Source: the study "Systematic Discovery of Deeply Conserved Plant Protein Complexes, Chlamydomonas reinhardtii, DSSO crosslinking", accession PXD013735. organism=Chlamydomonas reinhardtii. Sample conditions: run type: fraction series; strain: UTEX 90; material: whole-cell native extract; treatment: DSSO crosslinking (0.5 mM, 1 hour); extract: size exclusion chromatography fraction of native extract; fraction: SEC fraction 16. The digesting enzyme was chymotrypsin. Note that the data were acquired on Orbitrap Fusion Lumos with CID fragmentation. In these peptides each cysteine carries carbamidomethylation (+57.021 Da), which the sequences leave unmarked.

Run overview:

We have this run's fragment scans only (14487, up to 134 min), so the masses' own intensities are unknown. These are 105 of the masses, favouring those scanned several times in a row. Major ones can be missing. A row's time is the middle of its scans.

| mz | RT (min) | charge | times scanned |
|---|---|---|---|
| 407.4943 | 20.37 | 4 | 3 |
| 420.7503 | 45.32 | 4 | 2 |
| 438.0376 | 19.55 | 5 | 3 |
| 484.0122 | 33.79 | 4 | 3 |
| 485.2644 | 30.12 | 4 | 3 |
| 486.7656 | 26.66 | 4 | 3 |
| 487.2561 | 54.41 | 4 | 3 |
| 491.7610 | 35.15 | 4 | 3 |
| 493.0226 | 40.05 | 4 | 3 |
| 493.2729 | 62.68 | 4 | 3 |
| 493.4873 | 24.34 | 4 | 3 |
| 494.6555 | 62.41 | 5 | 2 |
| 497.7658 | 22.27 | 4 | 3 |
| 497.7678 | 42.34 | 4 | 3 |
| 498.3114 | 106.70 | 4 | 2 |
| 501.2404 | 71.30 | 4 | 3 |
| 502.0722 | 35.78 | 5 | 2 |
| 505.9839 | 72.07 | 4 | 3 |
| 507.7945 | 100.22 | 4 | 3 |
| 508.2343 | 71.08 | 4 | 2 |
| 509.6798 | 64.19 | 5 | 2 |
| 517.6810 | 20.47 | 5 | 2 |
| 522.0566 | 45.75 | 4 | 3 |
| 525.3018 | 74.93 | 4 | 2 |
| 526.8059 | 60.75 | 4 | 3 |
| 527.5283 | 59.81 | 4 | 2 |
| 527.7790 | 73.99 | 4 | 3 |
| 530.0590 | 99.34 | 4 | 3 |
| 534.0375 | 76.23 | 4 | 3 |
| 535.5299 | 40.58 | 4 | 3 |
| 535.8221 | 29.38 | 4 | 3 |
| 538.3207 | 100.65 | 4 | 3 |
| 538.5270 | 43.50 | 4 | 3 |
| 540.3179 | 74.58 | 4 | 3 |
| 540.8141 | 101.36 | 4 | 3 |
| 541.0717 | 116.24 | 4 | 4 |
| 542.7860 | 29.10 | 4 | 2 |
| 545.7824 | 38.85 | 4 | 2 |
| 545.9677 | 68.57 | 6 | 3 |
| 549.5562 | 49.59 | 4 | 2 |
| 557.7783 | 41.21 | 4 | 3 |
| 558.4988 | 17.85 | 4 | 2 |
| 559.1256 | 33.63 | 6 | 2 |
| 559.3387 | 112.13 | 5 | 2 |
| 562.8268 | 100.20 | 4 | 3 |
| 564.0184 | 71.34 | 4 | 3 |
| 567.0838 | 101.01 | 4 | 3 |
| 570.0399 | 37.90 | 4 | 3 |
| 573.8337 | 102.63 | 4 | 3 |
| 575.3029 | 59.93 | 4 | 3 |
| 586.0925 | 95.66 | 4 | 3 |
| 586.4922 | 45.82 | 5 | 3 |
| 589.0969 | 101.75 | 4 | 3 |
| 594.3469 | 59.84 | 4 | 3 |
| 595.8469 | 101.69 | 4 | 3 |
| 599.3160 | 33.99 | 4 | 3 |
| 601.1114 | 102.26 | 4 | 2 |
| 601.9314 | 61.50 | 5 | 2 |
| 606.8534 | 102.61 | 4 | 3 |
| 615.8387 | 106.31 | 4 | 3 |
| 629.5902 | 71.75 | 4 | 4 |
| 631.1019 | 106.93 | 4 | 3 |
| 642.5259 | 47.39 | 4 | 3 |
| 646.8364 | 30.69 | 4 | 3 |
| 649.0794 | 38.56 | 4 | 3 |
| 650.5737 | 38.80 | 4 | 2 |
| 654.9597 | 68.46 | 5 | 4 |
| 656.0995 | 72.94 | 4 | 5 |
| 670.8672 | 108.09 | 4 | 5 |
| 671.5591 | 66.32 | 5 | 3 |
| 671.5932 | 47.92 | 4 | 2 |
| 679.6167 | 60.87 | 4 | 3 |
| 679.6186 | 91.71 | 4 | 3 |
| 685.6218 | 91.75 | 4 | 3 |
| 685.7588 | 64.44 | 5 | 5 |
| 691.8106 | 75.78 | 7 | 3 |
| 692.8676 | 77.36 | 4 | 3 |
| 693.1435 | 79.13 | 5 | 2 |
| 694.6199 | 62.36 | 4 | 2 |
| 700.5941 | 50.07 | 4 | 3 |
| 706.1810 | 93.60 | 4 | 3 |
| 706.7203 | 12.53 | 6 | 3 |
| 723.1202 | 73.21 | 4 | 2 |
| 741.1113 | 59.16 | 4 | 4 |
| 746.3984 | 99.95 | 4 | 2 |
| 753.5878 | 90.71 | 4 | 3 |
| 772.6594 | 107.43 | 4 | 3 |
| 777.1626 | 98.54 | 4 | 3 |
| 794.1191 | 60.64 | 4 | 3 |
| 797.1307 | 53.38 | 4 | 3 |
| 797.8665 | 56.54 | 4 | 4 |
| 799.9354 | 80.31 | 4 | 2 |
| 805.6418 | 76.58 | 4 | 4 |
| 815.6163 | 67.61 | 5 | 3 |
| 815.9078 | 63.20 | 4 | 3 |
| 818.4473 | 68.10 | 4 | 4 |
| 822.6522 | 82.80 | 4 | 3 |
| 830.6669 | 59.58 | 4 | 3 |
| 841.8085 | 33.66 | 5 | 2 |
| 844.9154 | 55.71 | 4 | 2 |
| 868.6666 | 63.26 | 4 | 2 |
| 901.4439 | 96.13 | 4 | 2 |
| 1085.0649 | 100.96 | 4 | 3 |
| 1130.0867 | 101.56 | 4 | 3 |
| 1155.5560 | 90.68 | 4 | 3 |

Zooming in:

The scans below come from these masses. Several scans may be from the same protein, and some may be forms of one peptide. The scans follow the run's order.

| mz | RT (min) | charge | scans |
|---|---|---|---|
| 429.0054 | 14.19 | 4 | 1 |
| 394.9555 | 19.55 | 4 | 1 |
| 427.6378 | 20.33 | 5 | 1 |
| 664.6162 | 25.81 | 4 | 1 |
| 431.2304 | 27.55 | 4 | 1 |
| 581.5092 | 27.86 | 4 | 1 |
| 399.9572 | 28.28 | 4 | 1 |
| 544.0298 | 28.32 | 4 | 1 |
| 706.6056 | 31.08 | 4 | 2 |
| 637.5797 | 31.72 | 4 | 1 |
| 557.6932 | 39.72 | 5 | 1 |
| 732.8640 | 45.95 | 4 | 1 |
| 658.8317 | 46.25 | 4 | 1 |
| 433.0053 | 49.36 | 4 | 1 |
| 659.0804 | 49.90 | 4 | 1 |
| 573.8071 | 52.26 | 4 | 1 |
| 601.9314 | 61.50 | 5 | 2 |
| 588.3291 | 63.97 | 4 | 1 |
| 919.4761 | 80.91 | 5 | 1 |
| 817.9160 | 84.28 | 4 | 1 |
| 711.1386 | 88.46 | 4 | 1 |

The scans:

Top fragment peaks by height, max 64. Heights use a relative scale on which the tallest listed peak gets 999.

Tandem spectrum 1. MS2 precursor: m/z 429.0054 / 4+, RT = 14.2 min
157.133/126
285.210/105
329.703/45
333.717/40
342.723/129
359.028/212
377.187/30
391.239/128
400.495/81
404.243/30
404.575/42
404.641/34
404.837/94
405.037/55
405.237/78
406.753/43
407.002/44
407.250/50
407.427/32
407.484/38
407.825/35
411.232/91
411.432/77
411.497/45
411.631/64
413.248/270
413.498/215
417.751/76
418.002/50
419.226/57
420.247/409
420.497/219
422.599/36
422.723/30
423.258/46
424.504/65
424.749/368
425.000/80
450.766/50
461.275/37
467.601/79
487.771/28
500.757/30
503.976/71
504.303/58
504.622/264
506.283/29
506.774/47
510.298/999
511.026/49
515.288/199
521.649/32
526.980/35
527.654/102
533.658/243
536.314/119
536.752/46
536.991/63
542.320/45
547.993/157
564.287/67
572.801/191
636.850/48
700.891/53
Possible sequences:
1. AIKKKDEIERVAKAN, 99%
Peak assignments:
mz,ion
510.298,y13+++
424.749,precursor-NH3++++
515.288,y9++
572.801,y10++
547.993,y14+++
342.723,b6++
157.133,a2
285.210,b5++
527.654,b14+++
425.000,precursor-NH3++++ 13C
467.601,y12+++
503.976,b13+++
564.287,y10-NH3++
424.504,precursor-H2O++++
700.891,y12++
450.766,y8++
636.850,y11++
506.774,y9-NH3++
329.703,y6++
404.575,b10+++
333.717,b6-H2O++
461.275,b12+++
506.283,y9-H2O++

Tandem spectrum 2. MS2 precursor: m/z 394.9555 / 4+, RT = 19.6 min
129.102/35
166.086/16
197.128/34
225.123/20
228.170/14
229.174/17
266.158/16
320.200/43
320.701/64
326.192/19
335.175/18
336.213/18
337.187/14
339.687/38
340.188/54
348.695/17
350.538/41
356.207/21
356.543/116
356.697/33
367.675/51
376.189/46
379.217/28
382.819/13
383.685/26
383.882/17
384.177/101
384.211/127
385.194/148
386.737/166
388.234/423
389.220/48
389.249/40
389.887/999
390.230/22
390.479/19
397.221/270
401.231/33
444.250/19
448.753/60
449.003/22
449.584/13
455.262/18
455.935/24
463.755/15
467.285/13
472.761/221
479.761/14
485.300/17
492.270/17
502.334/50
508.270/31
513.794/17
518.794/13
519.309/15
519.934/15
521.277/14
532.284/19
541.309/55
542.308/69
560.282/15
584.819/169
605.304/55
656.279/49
Possible sequences:
1. KGFGAAHDPHKPAPF, 70%
Peak assignments:
mz,ion
397.221,y7++
384.177,b8-NH3++
383.685,b8-H2O++
532.284,b6
335.175,b7++
348.695,y6++
166.086,y1

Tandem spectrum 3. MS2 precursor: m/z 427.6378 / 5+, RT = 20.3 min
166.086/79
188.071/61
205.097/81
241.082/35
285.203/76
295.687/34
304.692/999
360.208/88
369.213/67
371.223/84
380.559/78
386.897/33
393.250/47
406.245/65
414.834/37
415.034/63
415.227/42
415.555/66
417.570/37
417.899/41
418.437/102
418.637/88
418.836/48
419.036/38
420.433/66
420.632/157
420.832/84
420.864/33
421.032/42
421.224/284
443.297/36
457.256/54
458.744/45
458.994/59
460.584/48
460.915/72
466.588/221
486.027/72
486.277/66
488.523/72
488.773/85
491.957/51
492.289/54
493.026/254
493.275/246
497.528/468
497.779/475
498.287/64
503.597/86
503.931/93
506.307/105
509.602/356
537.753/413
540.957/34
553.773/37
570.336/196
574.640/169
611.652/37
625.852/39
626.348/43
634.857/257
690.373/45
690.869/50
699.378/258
Possible sequences:
1. RKQTERVIQEEESKKVF, 99%
Peak assignments:
mz,ion
304.692,y5++
509.602,b12+++
699.378,b11++
634.857,b10++
466.588,b11+++
570.336,b9++
574.640,y14+++
506.307,b8++
360.208,y6-H2O++
166.086,y1
380.559,b9+++
285.203,b2
369.213,y6++
690.869,b11-NH3++
393.250,y3
690.373,b11-H2O++
626.348,b10-NH3++
625.852,b10-H2O++
553.773,y9-NH3++
443.297,int. SKKV
295.687,y5-H2O++
540.957,y13+++

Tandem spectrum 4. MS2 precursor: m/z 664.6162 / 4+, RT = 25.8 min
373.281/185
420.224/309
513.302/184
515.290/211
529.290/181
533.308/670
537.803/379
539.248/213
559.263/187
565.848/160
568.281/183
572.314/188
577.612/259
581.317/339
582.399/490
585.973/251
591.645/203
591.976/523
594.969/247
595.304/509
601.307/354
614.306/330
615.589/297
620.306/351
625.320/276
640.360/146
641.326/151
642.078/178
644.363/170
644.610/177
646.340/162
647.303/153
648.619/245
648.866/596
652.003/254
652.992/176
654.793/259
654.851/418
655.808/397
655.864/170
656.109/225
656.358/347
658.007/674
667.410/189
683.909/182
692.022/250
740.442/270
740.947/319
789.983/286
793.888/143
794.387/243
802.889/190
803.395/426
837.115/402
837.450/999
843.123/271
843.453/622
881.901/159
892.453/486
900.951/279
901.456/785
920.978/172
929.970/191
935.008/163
Possible sequences:
1. KAEAISSENM[+15.9949]VLNEKGEKVPLPKK, 90%
Peak assignments:
mz,ion
837.450,b23+++ 13C
843.453,y23+++ 13C
648.866,precursor-CH4SO++++ 13C
582.399,y5
837.115,b23+++
740.947,y13++ 13C
789.983,y14++
843.123,y23+++
740.442,y13++
692.022,b19+++
648.619,precursor-CH4SO++++
539.248,b10++
513.302,b5
683.909,y12++

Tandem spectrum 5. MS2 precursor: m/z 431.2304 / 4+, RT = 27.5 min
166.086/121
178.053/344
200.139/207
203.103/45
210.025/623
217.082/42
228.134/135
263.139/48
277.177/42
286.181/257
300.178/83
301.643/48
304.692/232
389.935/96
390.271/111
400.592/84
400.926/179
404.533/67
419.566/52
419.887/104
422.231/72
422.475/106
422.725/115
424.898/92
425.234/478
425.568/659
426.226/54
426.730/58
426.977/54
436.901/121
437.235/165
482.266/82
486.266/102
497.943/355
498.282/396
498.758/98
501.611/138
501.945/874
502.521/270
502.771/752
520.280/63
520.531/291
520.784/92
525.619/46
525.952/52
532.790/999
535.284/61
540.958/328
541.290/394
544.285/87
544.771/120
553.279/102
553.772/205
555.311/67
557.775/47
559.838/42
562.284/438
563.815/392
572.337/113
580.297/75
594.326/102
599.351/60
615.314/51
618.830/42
Compared with scan 3, this peptide measures about 412.26 Da lighter. Recurring here: that scan's y1, y5++ and y13+++. Shifted by that mass, divided by the ion's charge: scan 3's b8++ to 300.178 (b5++ here).
Possible sequences:
1. TERVIQEEESKKVF, 55%
Peak assignments:
mz,ion
562.284,y9++
498.282,y12+++ 13C
541.290,y13+++ 13C
497.943,y12+++
540.958,y13+++
304.692,y5++
553.772,y9-NH3++
166.086,y1
553.279,y9-H2O++
486.266,b4
300.178,b5++
599.351,b5
426.730,precursor-H2O++++
426.977,precursor-NH3++++
557.775,b9++
203.103,a2
618.830,y10++

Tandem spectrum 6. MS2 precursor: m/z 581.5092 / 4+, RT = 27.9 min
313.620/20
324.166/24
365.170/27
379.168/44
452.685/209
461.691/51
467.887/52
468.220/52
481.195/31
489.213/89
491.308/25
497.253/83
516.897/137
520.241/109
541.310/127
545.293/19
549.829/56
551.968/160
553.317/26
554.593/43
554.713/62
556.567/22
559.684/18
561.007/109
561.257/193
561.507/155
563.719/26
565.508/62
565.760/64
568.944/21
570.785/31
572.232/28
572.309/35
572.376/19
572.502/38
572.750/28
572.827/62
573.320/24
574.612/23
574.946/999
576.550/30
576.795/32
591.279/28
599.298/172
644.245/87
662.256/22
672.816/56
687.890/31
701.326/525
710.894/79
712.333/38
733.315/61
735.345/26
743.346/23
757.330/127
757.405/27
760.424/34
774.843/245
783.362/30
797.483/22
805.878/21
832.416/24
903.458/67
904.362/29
Possible sequences:
1. EDRTCIM[+15.9949]GM[+15.9949]GFPTDNQKKY, 90%
Peak assignments:
mz,ion
701.326,y12++
774.843,y13++
452.685,b7-H2O++
599.298,y10++
516.897,y13+++
757.330,b6-H2O
644.245,b5-H2O
497.253,y8++
565.760,precursor-CH4SO++++ 13C
565.508,precursor-CH4SO++++
554.713,b9-H2O++
672.816,y11++
468.220,y12+++ 13C
467.887,y12+++
461.691,b7++
379.168,b6-H2O++
554.593,y14+++
481.195,b8-H2O++
570.785,y9++
904.362,b7-H2O
563.719,b9++
662.256,b5

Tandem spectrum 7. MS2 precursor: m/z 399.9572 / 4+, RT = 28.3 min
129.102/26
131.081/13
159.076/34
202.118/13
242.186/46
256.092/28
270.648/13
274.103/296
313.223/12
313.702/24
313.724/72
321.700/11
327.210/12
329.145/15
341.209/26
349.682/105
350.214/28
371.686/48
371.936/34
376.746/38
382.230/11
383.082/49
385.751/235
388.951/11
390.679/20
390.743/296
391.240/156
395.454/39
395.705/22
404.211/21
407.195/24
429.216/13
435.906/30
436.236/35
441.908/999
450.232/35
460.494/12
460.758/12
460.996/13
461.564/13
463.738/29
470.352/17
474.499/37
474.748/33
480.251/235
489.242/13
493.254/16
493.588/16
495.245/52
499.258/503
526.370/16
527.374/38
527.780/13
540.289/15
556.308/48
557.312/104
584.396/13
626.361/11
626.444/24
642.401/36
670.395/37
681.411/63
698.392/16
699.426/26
Possible sequences:
1. TGDQRLLDASHRDL, 99%
Peak assignments:
mz,ion
441.908,y11+++
499.258,y13+++
274.103,b3
480.251,y12+++
349.682,y6++
395.454,precursor-H2O++++
450.232,b8++
159.076,b2
463.738,y8++
256.092,b3-H2O
407.195,y7++
395.705,precursor-NH3++++
540.289,y4
202.118,y3++
489.242,b13+++
131.081,a2
270.648,y4++

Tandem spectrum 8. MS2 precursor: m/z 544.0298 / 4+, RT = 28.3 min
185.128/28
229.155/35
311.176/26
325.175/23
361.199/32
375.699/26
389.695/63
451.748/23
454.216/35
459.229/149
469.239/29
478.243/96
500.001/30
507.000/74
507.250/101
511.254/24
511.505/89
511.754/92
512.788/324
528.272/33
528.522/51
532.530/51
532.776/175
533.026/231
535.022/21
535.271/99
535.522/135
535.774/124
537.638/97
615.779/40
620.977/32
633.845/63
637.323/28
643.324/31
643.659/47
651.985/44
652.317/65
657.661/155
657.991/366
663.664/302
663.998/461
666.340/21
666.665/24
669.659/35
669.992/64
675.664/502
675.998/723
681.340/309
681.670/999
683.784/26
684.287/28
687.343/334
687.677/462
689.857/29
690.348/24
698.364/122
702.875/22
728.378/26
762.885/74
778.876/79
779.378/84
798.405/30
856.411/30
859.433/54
Possible sequences:
1. IAQHQAEEGEHINVKTAANL, 99%
Peak assignments:
mz,ion
687.677,y19+++ 13C
663.998,y18+++ 13C
687.343,y19+++
681.340,b19+++
663.664,y18+++
698.364,y13++
779.378,b14++ 13C
778.876,b14++
762.885,y14++
389.695,b7++
633.845,y12++
643.659,b18+++ 13C
615.779,b11++
454.216,b8++
620.977,y17+++
643.324,b18+++
798.405,y15++
689.857,y13-NH3++
185.128,b2
325.175,b6++

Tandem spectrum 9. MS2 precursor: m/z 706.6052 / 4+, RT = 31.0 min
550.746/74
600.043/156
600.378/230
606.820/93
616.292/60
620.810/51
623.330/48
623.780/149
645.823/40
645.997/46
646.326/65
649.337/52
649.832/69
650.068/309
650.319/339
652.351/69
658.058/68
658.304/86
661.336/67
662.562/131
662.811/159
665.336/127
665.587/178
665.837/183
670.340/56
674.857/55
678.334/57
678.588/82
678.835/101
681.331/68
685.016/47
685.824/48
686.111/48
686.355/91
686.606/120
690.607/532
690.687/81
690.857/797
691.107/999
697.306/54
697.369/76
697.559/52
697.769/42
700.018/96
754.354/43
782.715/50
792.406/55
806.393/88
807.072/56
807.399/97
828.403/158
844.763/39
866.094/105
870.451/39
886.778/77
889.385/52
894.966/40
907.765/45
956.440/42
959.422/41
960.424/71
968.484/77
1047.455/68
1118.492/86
Possible sequences:
1. INIHM[+15.9949]EDRSKELEKKEM[+15.9949]EKSGLF, 90%
Peak assignments:
mz,ion
691.107,precursor-CH4SO++++ 13C2
690.857,precursor-CH4SO++++ 13C
690.607,precursor-CH4SO++++
828.403,y20+++
866.094,y21+++
678.835,y22++++ 13C2
606.820,y10++
806.393,b13++
678.588,y22++++ 13C
690.687,y17+++
886.778,b22+++
652.351,y16+++
678.334,y22++++
792.406,y13++
620.810,b10++
782.715,y19+++
623.330,b15+++
754.354,b6
956.440,y8
870.451,b14++

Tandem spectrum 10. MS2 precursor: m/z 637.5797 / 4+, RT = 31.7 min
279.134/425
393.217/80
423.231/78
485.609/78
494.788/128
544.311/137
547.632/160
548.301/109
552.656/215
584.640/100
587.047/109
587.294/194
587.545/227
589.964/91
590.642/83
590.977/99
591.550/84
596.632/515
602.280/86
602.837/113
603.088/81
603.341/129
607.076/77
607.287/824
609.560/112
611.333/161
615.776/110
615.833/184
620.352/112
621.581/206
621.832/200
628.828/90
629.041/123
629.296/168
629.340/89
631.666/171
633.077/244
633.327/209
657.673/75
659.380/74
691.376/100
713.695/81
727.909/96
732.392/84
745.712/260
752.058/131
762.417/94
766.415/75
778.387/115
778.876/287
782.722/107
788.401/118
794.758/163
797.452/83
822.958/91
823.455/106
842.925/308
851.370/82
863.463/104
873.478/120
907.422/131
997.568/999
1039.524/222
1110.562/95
Relative to scan 8, the neutral mass is about 374.20 Da heavier. Shared peaks include that scan's b11++ and b14++. Shifted by that mass, divided by the ion's charge: scan 8's y17+++ to 745.712 (y20+++ here), y18+++ to 788.401 (y21+++ here).
Possible sequences:
1. IAQHQAEEGEHINVKTAANLVKM[+15.9949], 99%
Peak assignments:
mz,ion
842.925,b15++
778.876,b14++
745.712,y20+++
633.077,precursor-H2O++++
633.327,precursor-NH3++++
621.581,precursor-CH4SO++++
621.832,precursor-CH4SO++++ 13C
794.758,b22+++
547.632,y15+++
907.422,b8
752.058,b21+++
603.341,y11++ 13C
788.401,y21+++
778.387,b7
602.837,y11++
620.352,y5
615.776,b11++
863.463,y8
691.376,y6
590.977,y16+++ 13C
727.909,y13++
762.417,y7
591.550,y21++++
590.642,y16+++
393.217,y3
485.609,y13+++
423.231,y8-H2O++
659.380,y12++

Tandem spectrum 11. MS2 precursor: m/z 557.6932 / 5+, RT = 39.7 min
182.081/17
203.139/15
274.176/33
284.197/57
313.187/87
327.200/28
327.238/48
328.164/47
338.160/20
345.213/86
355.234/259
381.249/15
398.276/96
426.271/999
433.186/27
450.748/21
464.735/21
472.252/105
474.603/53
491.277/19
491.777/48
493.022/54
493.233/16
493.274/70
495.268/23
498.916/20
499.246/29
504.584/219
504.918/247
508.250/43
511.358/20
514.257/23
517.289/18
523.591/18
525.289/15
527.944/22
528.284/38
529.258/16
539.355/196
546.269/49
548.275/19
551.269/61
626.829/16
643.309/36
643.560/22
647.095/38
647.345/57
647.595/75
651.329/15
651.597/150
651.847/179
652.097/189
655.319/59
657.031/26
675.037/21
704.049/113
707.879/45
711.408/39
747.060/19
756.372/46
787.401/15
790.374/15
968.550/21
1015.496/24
Possible sequences:
1. REM[+15.9949]IESGVIKLGDKRGESKCTLVY, 90%
Peak assignments:
mz,ion
504.918,y13+++
704.049,y19+++
546.269,b4
433.186,b3
675.037,y18+++
338.160,b5++
747.060,y20+++
182.081,y1

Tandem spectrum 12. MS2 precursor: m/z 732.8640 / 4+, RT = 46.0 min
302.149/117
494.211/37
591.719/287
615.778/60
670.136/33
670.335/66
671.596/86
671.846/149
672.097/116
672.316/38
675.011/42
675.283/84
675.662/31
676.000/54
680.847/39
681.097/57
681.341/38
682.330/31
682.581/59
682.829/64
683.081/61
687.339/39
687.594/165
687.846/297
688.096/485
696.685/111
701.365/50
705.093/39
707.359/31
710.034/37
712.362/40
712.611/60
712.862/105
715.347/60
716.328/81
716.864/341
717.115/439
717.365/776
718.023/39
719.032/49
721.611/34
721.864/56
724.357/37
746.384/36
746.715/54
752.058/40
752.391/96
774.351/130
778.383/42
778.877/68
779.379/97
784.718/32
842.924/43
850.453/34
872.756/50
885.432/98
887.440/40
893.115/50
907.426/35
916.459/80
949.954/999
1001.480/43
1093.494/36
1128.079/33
Compared with scan 10, the neutral mass is about 381.14 Da heavier. The peaks in common include that scan's b7, b8, b11++, b14++, b15++ and b21+++. Moved by the same mass, divided by the ion's charge: scan 10's y3 to 774.351 (y6 here), y5 to 1001.480 (y8 here), y20+++ to 872.756 (y23+++ here).
Possible sequences:
1. IAQHQAEEGEHINVKTAANLVKM[+15.9949]M[+15.9949]AY, 90%
Peak assignments:
mz,ion
717.365,precursor-CH4SO++++ 13C2
717.115,precursor-CH4SO++++ 13C
716.864,precursor-CH4SO++++
774.351,y6
779.379,b14++ 13C
752.391,b21+++ 13C
675.283,y5
916.459,b25+++
778.877,b14++
615.778,b11++
872.756,y23+++
719.032,b20+++
1001.480,y8
842.924,b15++
778.383,b7
887.440,y7
752.058,b21+++
672.316,b12++
681.341,b19+++
1093.494,b10
907.426,b8

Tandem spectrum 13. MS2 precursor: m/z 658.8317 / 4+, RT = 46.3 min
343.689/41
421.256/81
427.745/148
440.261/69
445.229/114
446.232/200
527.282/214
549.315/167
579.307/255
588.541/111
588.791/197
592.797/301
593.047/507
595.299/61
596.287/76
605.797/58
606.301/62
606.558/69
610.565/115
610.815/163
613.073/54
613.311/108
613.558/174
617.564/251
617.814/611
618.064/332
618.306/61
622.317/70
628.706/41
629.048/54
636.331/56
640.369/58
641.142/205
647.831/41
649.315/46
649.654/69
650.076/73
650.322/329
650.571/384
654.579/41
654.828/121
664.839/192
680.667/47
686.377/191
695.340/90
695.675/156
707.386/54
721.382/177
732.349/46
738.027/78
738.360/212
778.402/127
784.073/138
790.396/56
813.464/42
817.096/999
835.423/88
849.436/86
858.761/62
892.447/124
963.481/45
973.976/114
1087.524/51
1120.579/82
Possible sequences:
1. RARVPGIEYDNGLNNNYHQRVF, 99%
Peak assignments:
mz,ion
579.307,b10++
738.360,y12++
664.839,b12++
686.377,y5
721.382,b13++
549.315,y4
695.675,b18+++ 13C
778.402,b14++
892.447,b16++
654.828,precursor-NH3++++ 13C
973.976,b17++
695.340,b18+++
835.423,b15++
849.436,y6
421.256,y3
738.027,b19+++
596.287,y9++
649.654,b17+++
440.261,b8++
595.299,b16+++
636.331,b11++
963.481,y7
654.579,precursor-NH3++++
343.689,y5++

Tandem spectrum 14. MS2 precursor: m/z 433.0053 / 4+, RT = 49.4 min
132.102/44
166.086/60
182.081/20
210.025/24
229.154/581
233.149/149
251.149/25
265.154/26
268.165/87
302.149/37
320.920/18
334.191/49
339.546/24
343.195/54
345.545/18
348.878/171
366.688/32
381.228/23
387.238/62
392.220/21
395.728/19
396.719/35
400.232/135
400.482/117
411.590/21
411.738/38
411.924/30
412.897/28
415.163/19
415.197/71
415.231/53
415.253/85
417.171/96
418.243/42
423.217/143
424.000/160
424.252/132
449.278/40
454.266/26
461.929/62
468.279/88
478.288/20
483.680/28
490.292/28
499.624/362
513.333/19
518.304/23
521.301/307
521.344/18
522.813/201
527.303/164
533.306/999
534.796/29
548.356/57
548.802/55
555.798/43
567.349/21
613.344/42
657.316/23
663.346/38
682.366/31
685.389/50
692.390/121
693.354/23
Possible sequences:
1. KKAGKALAEFPNQITL, 90%
Peak assignments:
mz,ion
533.306,b15+++
499.624,b14+++
522.813,b10++
348.878,b10+++
233.149,y2
692.390,b13++
461.929,b13+++
343.195,int. QIT
685.389,y6
132.102,y1
449.278,b9++
381.228,b11+++

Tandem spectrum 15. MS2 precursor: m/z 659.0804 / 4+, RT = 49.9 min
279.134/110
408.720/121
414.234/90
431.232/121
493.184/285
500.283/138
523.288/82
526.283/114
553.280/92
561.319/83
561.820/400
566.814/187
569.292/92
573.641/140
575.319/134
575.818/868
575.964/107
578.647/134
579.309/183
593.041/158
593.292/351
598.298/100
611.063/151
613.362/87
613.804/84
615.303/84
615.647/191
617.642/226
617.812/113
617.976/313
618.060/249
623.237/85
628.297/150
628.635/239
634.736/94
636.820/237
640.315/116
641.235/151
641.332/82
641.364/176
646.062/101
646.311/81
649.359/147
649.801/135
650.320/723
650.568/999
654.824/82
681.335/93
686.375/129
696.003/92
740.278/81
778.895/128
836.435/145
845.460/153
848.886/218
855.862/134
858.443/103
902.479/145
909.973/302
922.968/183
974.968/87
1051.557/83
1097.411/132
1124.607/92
Against scan 13, the neutral mass is about 0.99 Da heavier. The peaks in common include scan 13's b10++ and y5. Moved by the same mass, divided by the ion's charge: that scan's b11++ to 636.820, b14++ to 778.895.
Possible sequences:
1. RARVPGIEYDN[+0.9840]GLNNNYHQRVF, 60%
Peak assignments:
mz,ion
636.820,b11++
579.309,b10++
686.375,y5
778.895,b14++
681.335,y11++
654.824,precursor-NH3++++

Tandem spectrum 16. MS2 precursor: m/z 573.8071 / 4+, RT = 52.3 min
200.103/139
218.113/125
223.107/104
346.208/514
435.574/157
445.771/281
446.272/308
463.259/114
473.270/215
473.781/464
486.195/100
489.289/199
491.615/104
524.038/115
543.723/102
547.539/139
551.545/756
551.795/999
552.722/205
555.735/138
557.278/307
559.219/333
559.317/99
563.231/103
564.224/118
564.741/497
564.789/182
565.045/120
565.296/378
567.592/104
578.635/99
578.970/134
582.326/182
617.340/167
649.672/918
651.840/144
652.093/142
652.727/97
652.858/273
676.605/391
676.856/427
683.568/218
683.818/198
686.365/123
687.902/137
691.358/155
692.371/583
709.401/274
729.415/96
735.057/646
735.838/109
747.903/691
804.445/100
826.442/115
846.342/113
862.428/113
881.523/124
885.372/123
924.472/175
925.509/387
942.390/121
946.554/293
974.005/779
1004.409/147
Possible sequences:
1. HGRQNTLLDVVAINDSGGVKQA, 90%
Peak assignments:
mz,ion
649.672,b19+++
974.005,b19++
735.057,b21+++
692.371,b20+++
346.208,y3
709.401,b13++
652.858,b12++
473.270,b13+++
924.472,b18++
617.340,b11++
435.574,b12+++
200.103,y2-H2O
578.970,b16+++ 13C
218.113,y2
559.317,y6
578.635,b16+++

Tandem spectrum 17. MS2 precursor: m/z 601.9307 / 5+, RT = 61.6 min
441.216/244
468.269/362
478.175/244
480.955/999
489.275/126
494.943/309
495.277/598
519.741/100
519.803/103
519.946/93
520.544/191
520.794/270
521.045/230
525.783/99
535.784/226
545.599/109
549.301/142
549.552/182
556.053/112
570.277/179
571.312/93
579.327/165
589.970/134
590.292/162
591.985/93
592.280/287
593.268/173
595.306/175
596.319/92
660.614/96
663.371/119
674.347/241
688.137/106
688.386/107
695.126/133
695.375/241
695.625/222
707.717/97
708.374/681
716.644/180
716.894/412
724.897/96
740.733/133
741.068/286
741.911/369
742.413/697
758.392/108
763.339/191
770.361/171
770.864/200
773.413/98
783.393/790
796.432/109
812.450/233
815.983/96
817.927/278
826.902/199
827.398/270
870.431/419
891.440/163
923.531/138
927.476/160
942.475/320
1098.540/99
Possible sequences:
1. AADVKIVDDSHISVDGKQIKIVSSRDPL, 60%
Peak assignments:
mz,ion
480.955,y13+++
783.393,b15++
674.347,y6
812.450,b8
927.476,b9
773.413,y7

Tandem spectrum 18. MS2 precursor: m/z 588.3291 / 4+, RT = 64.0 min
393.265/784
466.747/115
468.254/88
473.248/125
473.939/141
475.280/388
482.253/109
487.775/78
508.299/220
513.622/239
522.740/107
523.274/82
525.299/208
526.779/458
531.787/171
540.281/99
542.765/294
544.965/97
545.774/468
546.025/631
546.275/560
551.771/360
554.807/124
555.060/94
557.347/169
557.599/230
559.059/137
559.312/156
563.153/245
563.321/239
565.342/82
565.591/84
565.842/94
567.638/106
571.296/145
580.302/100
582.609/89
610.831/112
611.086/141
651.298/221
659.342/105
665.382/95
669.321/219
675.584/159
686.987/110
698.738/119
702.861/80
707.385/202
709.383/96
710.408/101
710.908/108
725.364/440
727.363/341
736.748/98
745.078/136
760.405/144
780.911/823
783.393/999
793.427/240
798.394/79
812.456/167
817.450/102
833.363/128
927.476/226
Possible sequences:
1. AADVKIVDDSHISVDGKQIKIV, 45%
Peak assignments:
mz,ion
783.393,b15++
393.265,y7++
475.280,y13+++
513.622,y14+++
927.476,b9
707.385,b20+++
812.456,b8
745.078,b21+++
736.748,y20+++
665.382,y18+++

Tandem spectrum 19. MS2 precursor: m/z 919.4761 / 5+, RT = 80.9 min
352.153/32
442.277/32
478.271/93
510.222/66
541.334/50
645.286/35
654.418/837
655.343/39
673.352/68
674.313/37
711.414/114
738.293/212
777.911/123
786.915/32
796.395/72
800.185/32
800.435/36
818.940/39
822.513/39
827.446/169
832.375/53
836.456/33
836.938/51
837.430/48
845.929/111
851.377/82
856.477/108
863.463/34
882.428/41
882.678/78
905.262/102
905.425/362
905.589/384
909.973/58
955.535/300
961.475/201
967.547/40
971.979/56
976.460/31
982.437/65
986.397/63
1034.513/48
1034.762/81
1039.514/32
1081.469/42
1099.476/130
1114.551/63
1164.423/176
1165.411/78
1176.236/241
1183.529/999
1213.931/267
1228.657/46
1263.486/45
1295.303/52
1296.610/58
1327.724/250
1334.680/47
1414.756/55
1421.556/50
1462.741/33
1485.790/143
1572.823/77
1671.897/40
Possible sequences: unidentified

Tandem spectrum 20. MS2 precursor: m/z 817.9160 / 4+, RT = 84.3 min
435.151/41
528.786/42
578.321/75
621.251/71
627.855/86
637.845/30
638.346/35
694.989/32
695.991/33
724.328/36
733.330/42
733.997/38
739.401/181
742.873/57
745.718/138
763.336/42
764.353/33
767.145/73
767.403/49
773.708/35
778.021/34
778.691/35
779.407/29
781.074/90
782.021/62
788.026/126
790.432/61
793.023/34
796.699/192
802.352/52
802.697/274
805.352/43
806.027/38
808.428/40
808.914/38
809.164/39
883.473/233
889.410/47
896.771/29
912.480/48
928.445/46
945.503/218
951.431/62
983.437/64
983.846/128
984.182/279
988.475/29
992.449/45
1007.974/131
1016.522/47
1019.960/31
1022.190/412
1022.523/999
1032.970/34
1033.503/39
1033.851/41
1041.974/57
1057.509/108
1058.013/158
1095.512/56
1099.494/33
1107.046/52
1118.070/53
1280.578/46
Possible sequences:
1. LGDTGTRLEIVVIDQDTDRRSPPISVDDW, 90%
Peak assignments:
mz,ion
1022.523,b28+++ 13C
1022.190,b28+++
984.182,b27+++ 13C
883.473,b24+++
945.503,b26+++
1058.013,y18++ 13C
1007.974,y17++
983.846,b27+++
1057.509,y18++
781.074,b21+++
627.855,b12++
578.321,b11++
621.251,y5
951.431,y16++
1107.046,y19++
912.480,b25+++
928.445,y8
528.786,b10++
435.151,y3

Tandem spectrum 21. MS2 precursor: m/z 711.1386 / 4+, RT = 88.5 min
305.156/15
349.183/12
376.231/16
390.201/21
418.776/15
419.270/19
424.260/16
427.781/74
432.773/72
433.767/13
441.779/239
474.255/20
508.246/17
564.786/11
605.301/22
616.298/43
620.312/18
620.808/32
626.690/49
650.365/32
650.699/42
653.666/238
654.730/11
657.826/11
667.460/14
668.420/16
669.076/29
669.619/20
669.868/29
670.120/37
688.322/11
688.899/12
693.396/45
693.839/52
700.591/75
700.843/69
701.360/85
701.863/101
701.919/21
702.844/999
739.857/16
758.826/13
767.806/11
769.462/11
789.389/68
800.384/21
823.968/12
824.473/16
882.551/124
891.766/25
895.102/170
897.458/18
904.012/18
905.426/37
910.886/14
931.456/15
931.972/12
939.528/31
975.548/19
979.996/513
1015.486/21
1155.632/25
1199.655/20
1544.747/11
Possible sequences:
1. KRLGVNTIPGIEEVNIFKDDSVIHF with an M+1 precursor, 60%
Peak assignments:
mz,ion
979.996,y17++
441.779,b8++
653.666,y17+++
882.551,b8
432.773,b8-H2O++
668.420,b6
376.231,b7-H2O++
769.462,b7

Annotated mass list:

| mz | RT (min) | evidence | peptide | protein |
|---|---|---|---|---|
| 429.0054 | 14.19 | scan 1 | AIKKKDEIERVAKAN | Small ribosomal subunit protein uS7 domain-containing protein (A0A2K3DQA6) |
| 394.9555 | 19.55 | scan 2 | KGFGAAHDPHKPAPF (uncertain) | Lipoxygenase (A0A2K3D2I6), if the peptide is right |
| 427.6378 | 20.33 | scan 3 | RKQTERVIQEEESKKVF | clpP |
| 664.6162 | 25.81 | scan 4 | KAEAISSENM[+15.9949]VLNEKGEKVPLPKK | ATP2 |
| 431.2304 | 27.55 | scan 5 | TERVIQEEESKKVF (uncertain) | clpP, if the peptide is right |
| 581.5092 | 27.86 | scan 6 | EDRTCIM[+15.9949]GM[+15.9949]GFPTDNQKKY | Peptidase M11 gametolysin domain-containing protein (A0A2K3DP12) |
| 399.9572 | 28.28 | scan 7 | TGDQRLLDASHRDL | GAPA |
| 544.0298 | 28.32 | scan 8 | IAQHQAEEGEHINVKTAANL | Proteasome subunit beta (A0A2K3DPH8) |
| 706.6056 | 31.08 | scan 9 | INIHM[+15.9949]EDRSKELEKKEM[+15.9949]EKSGLF | clpP |
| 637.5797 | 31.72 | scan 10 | IAQHQAEEGEHINVKTAANLVKM[+15.9949] | Proteasome subunit beta (A0A2K3DPH8) |
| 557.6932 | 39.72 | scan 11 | REM[+15.9949]IESGVIKLGDKRGESKCTLVY | ATP2 |
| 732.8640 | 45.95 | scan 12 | IAQHQAEEGEHINVKTAANLVKM[+15.9949]M[+15.9949]AY | Proteasome subunit beta (A0A2K3DPH8) |
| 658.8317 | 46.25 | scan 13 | RARVPGIEYDNGLNNNYHQRVF | Peptidase M11 gametolysin domain-containing protein (A0A2K3DP12) |
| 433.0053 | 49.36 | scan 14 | KKAGKALAEFPNQITL | Crossover junction endonuclease MUS81-like HHH domain-containing protein (A0A2K3DDZ0) |
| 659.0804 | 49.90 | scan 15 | RARVPGIEYDN[+0.9840]GLNNNYHQRVF (uncertain) | Peptidase M11 gametolysin domain-containing protein (A0A2K3DP12), if the peptide is right |
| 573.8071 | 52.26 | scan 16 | HGRQNTLLDVVAINDSGGVKQA | GAPA |
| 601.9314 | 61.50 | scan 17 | AADVKIVDDSHISVDGKQIKIVSSRDPL (uncertain) | GAPA, if the peptide is right |
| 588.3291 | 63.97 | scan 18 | AADVKIVDDSHISVDGKQIKIV (only a guess) | GAPA, if the peptide is right |
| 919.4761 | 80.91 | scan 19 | unknown | - |
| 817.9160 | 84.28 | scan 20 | LGDTGTRLEIVVIDQDTDRRSPPISVDDW | Lipoxygenase (A0A2K3D2I6) |
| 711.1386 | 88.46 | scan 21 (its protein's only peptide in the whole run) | KRLGVNTIPGIEEVNIFKDDSVIHF with an M+1 precursor (uncertain) | Nascent polypeptide-associated complex subunit beta (A8JBX6), if the peptide is right (rests on one peptide) |

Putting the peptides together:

- Scans 3 and 9: 2 peptides of ATP-dependent Clp protease proteolytic subunit (clpP, P42380). These scans cover residues 52-74 and 334-350 of its 524 residues. Scan 5 may belong here too.
- Scans 4 and 11: 2 peptides of ATP synthase subunit beta, mitochondrial (ATP2, P38482). These scans cover residues 225-248 and 551-574 of its 574 residues.
- Scans 6 and 13: 2 peptides of Peptidase M11 gametolysin domain-containing protein (CHLRE_06g278165v5, A0A2K3DP12). These scans cover residues 438-456 and 536-557 of its 735 residues. Scan 15 may belong here too.
- Scans 7 and 16: 2 peptides of Glyceraldehyde-3-phosphate dehydrogenase A, chloroplastic (GAPA, P50362). These scans cover residues 57-78 and 220-233 of its 374 residues. Scans 17 and 18 may belong here too.
- Scans 8, 10 and 12: 3 peptides of Proteasome subunit beta (CHLRE_06g279000v5, A0A2K3DPH8). These scans cover residues 88-113 of its 235 residues.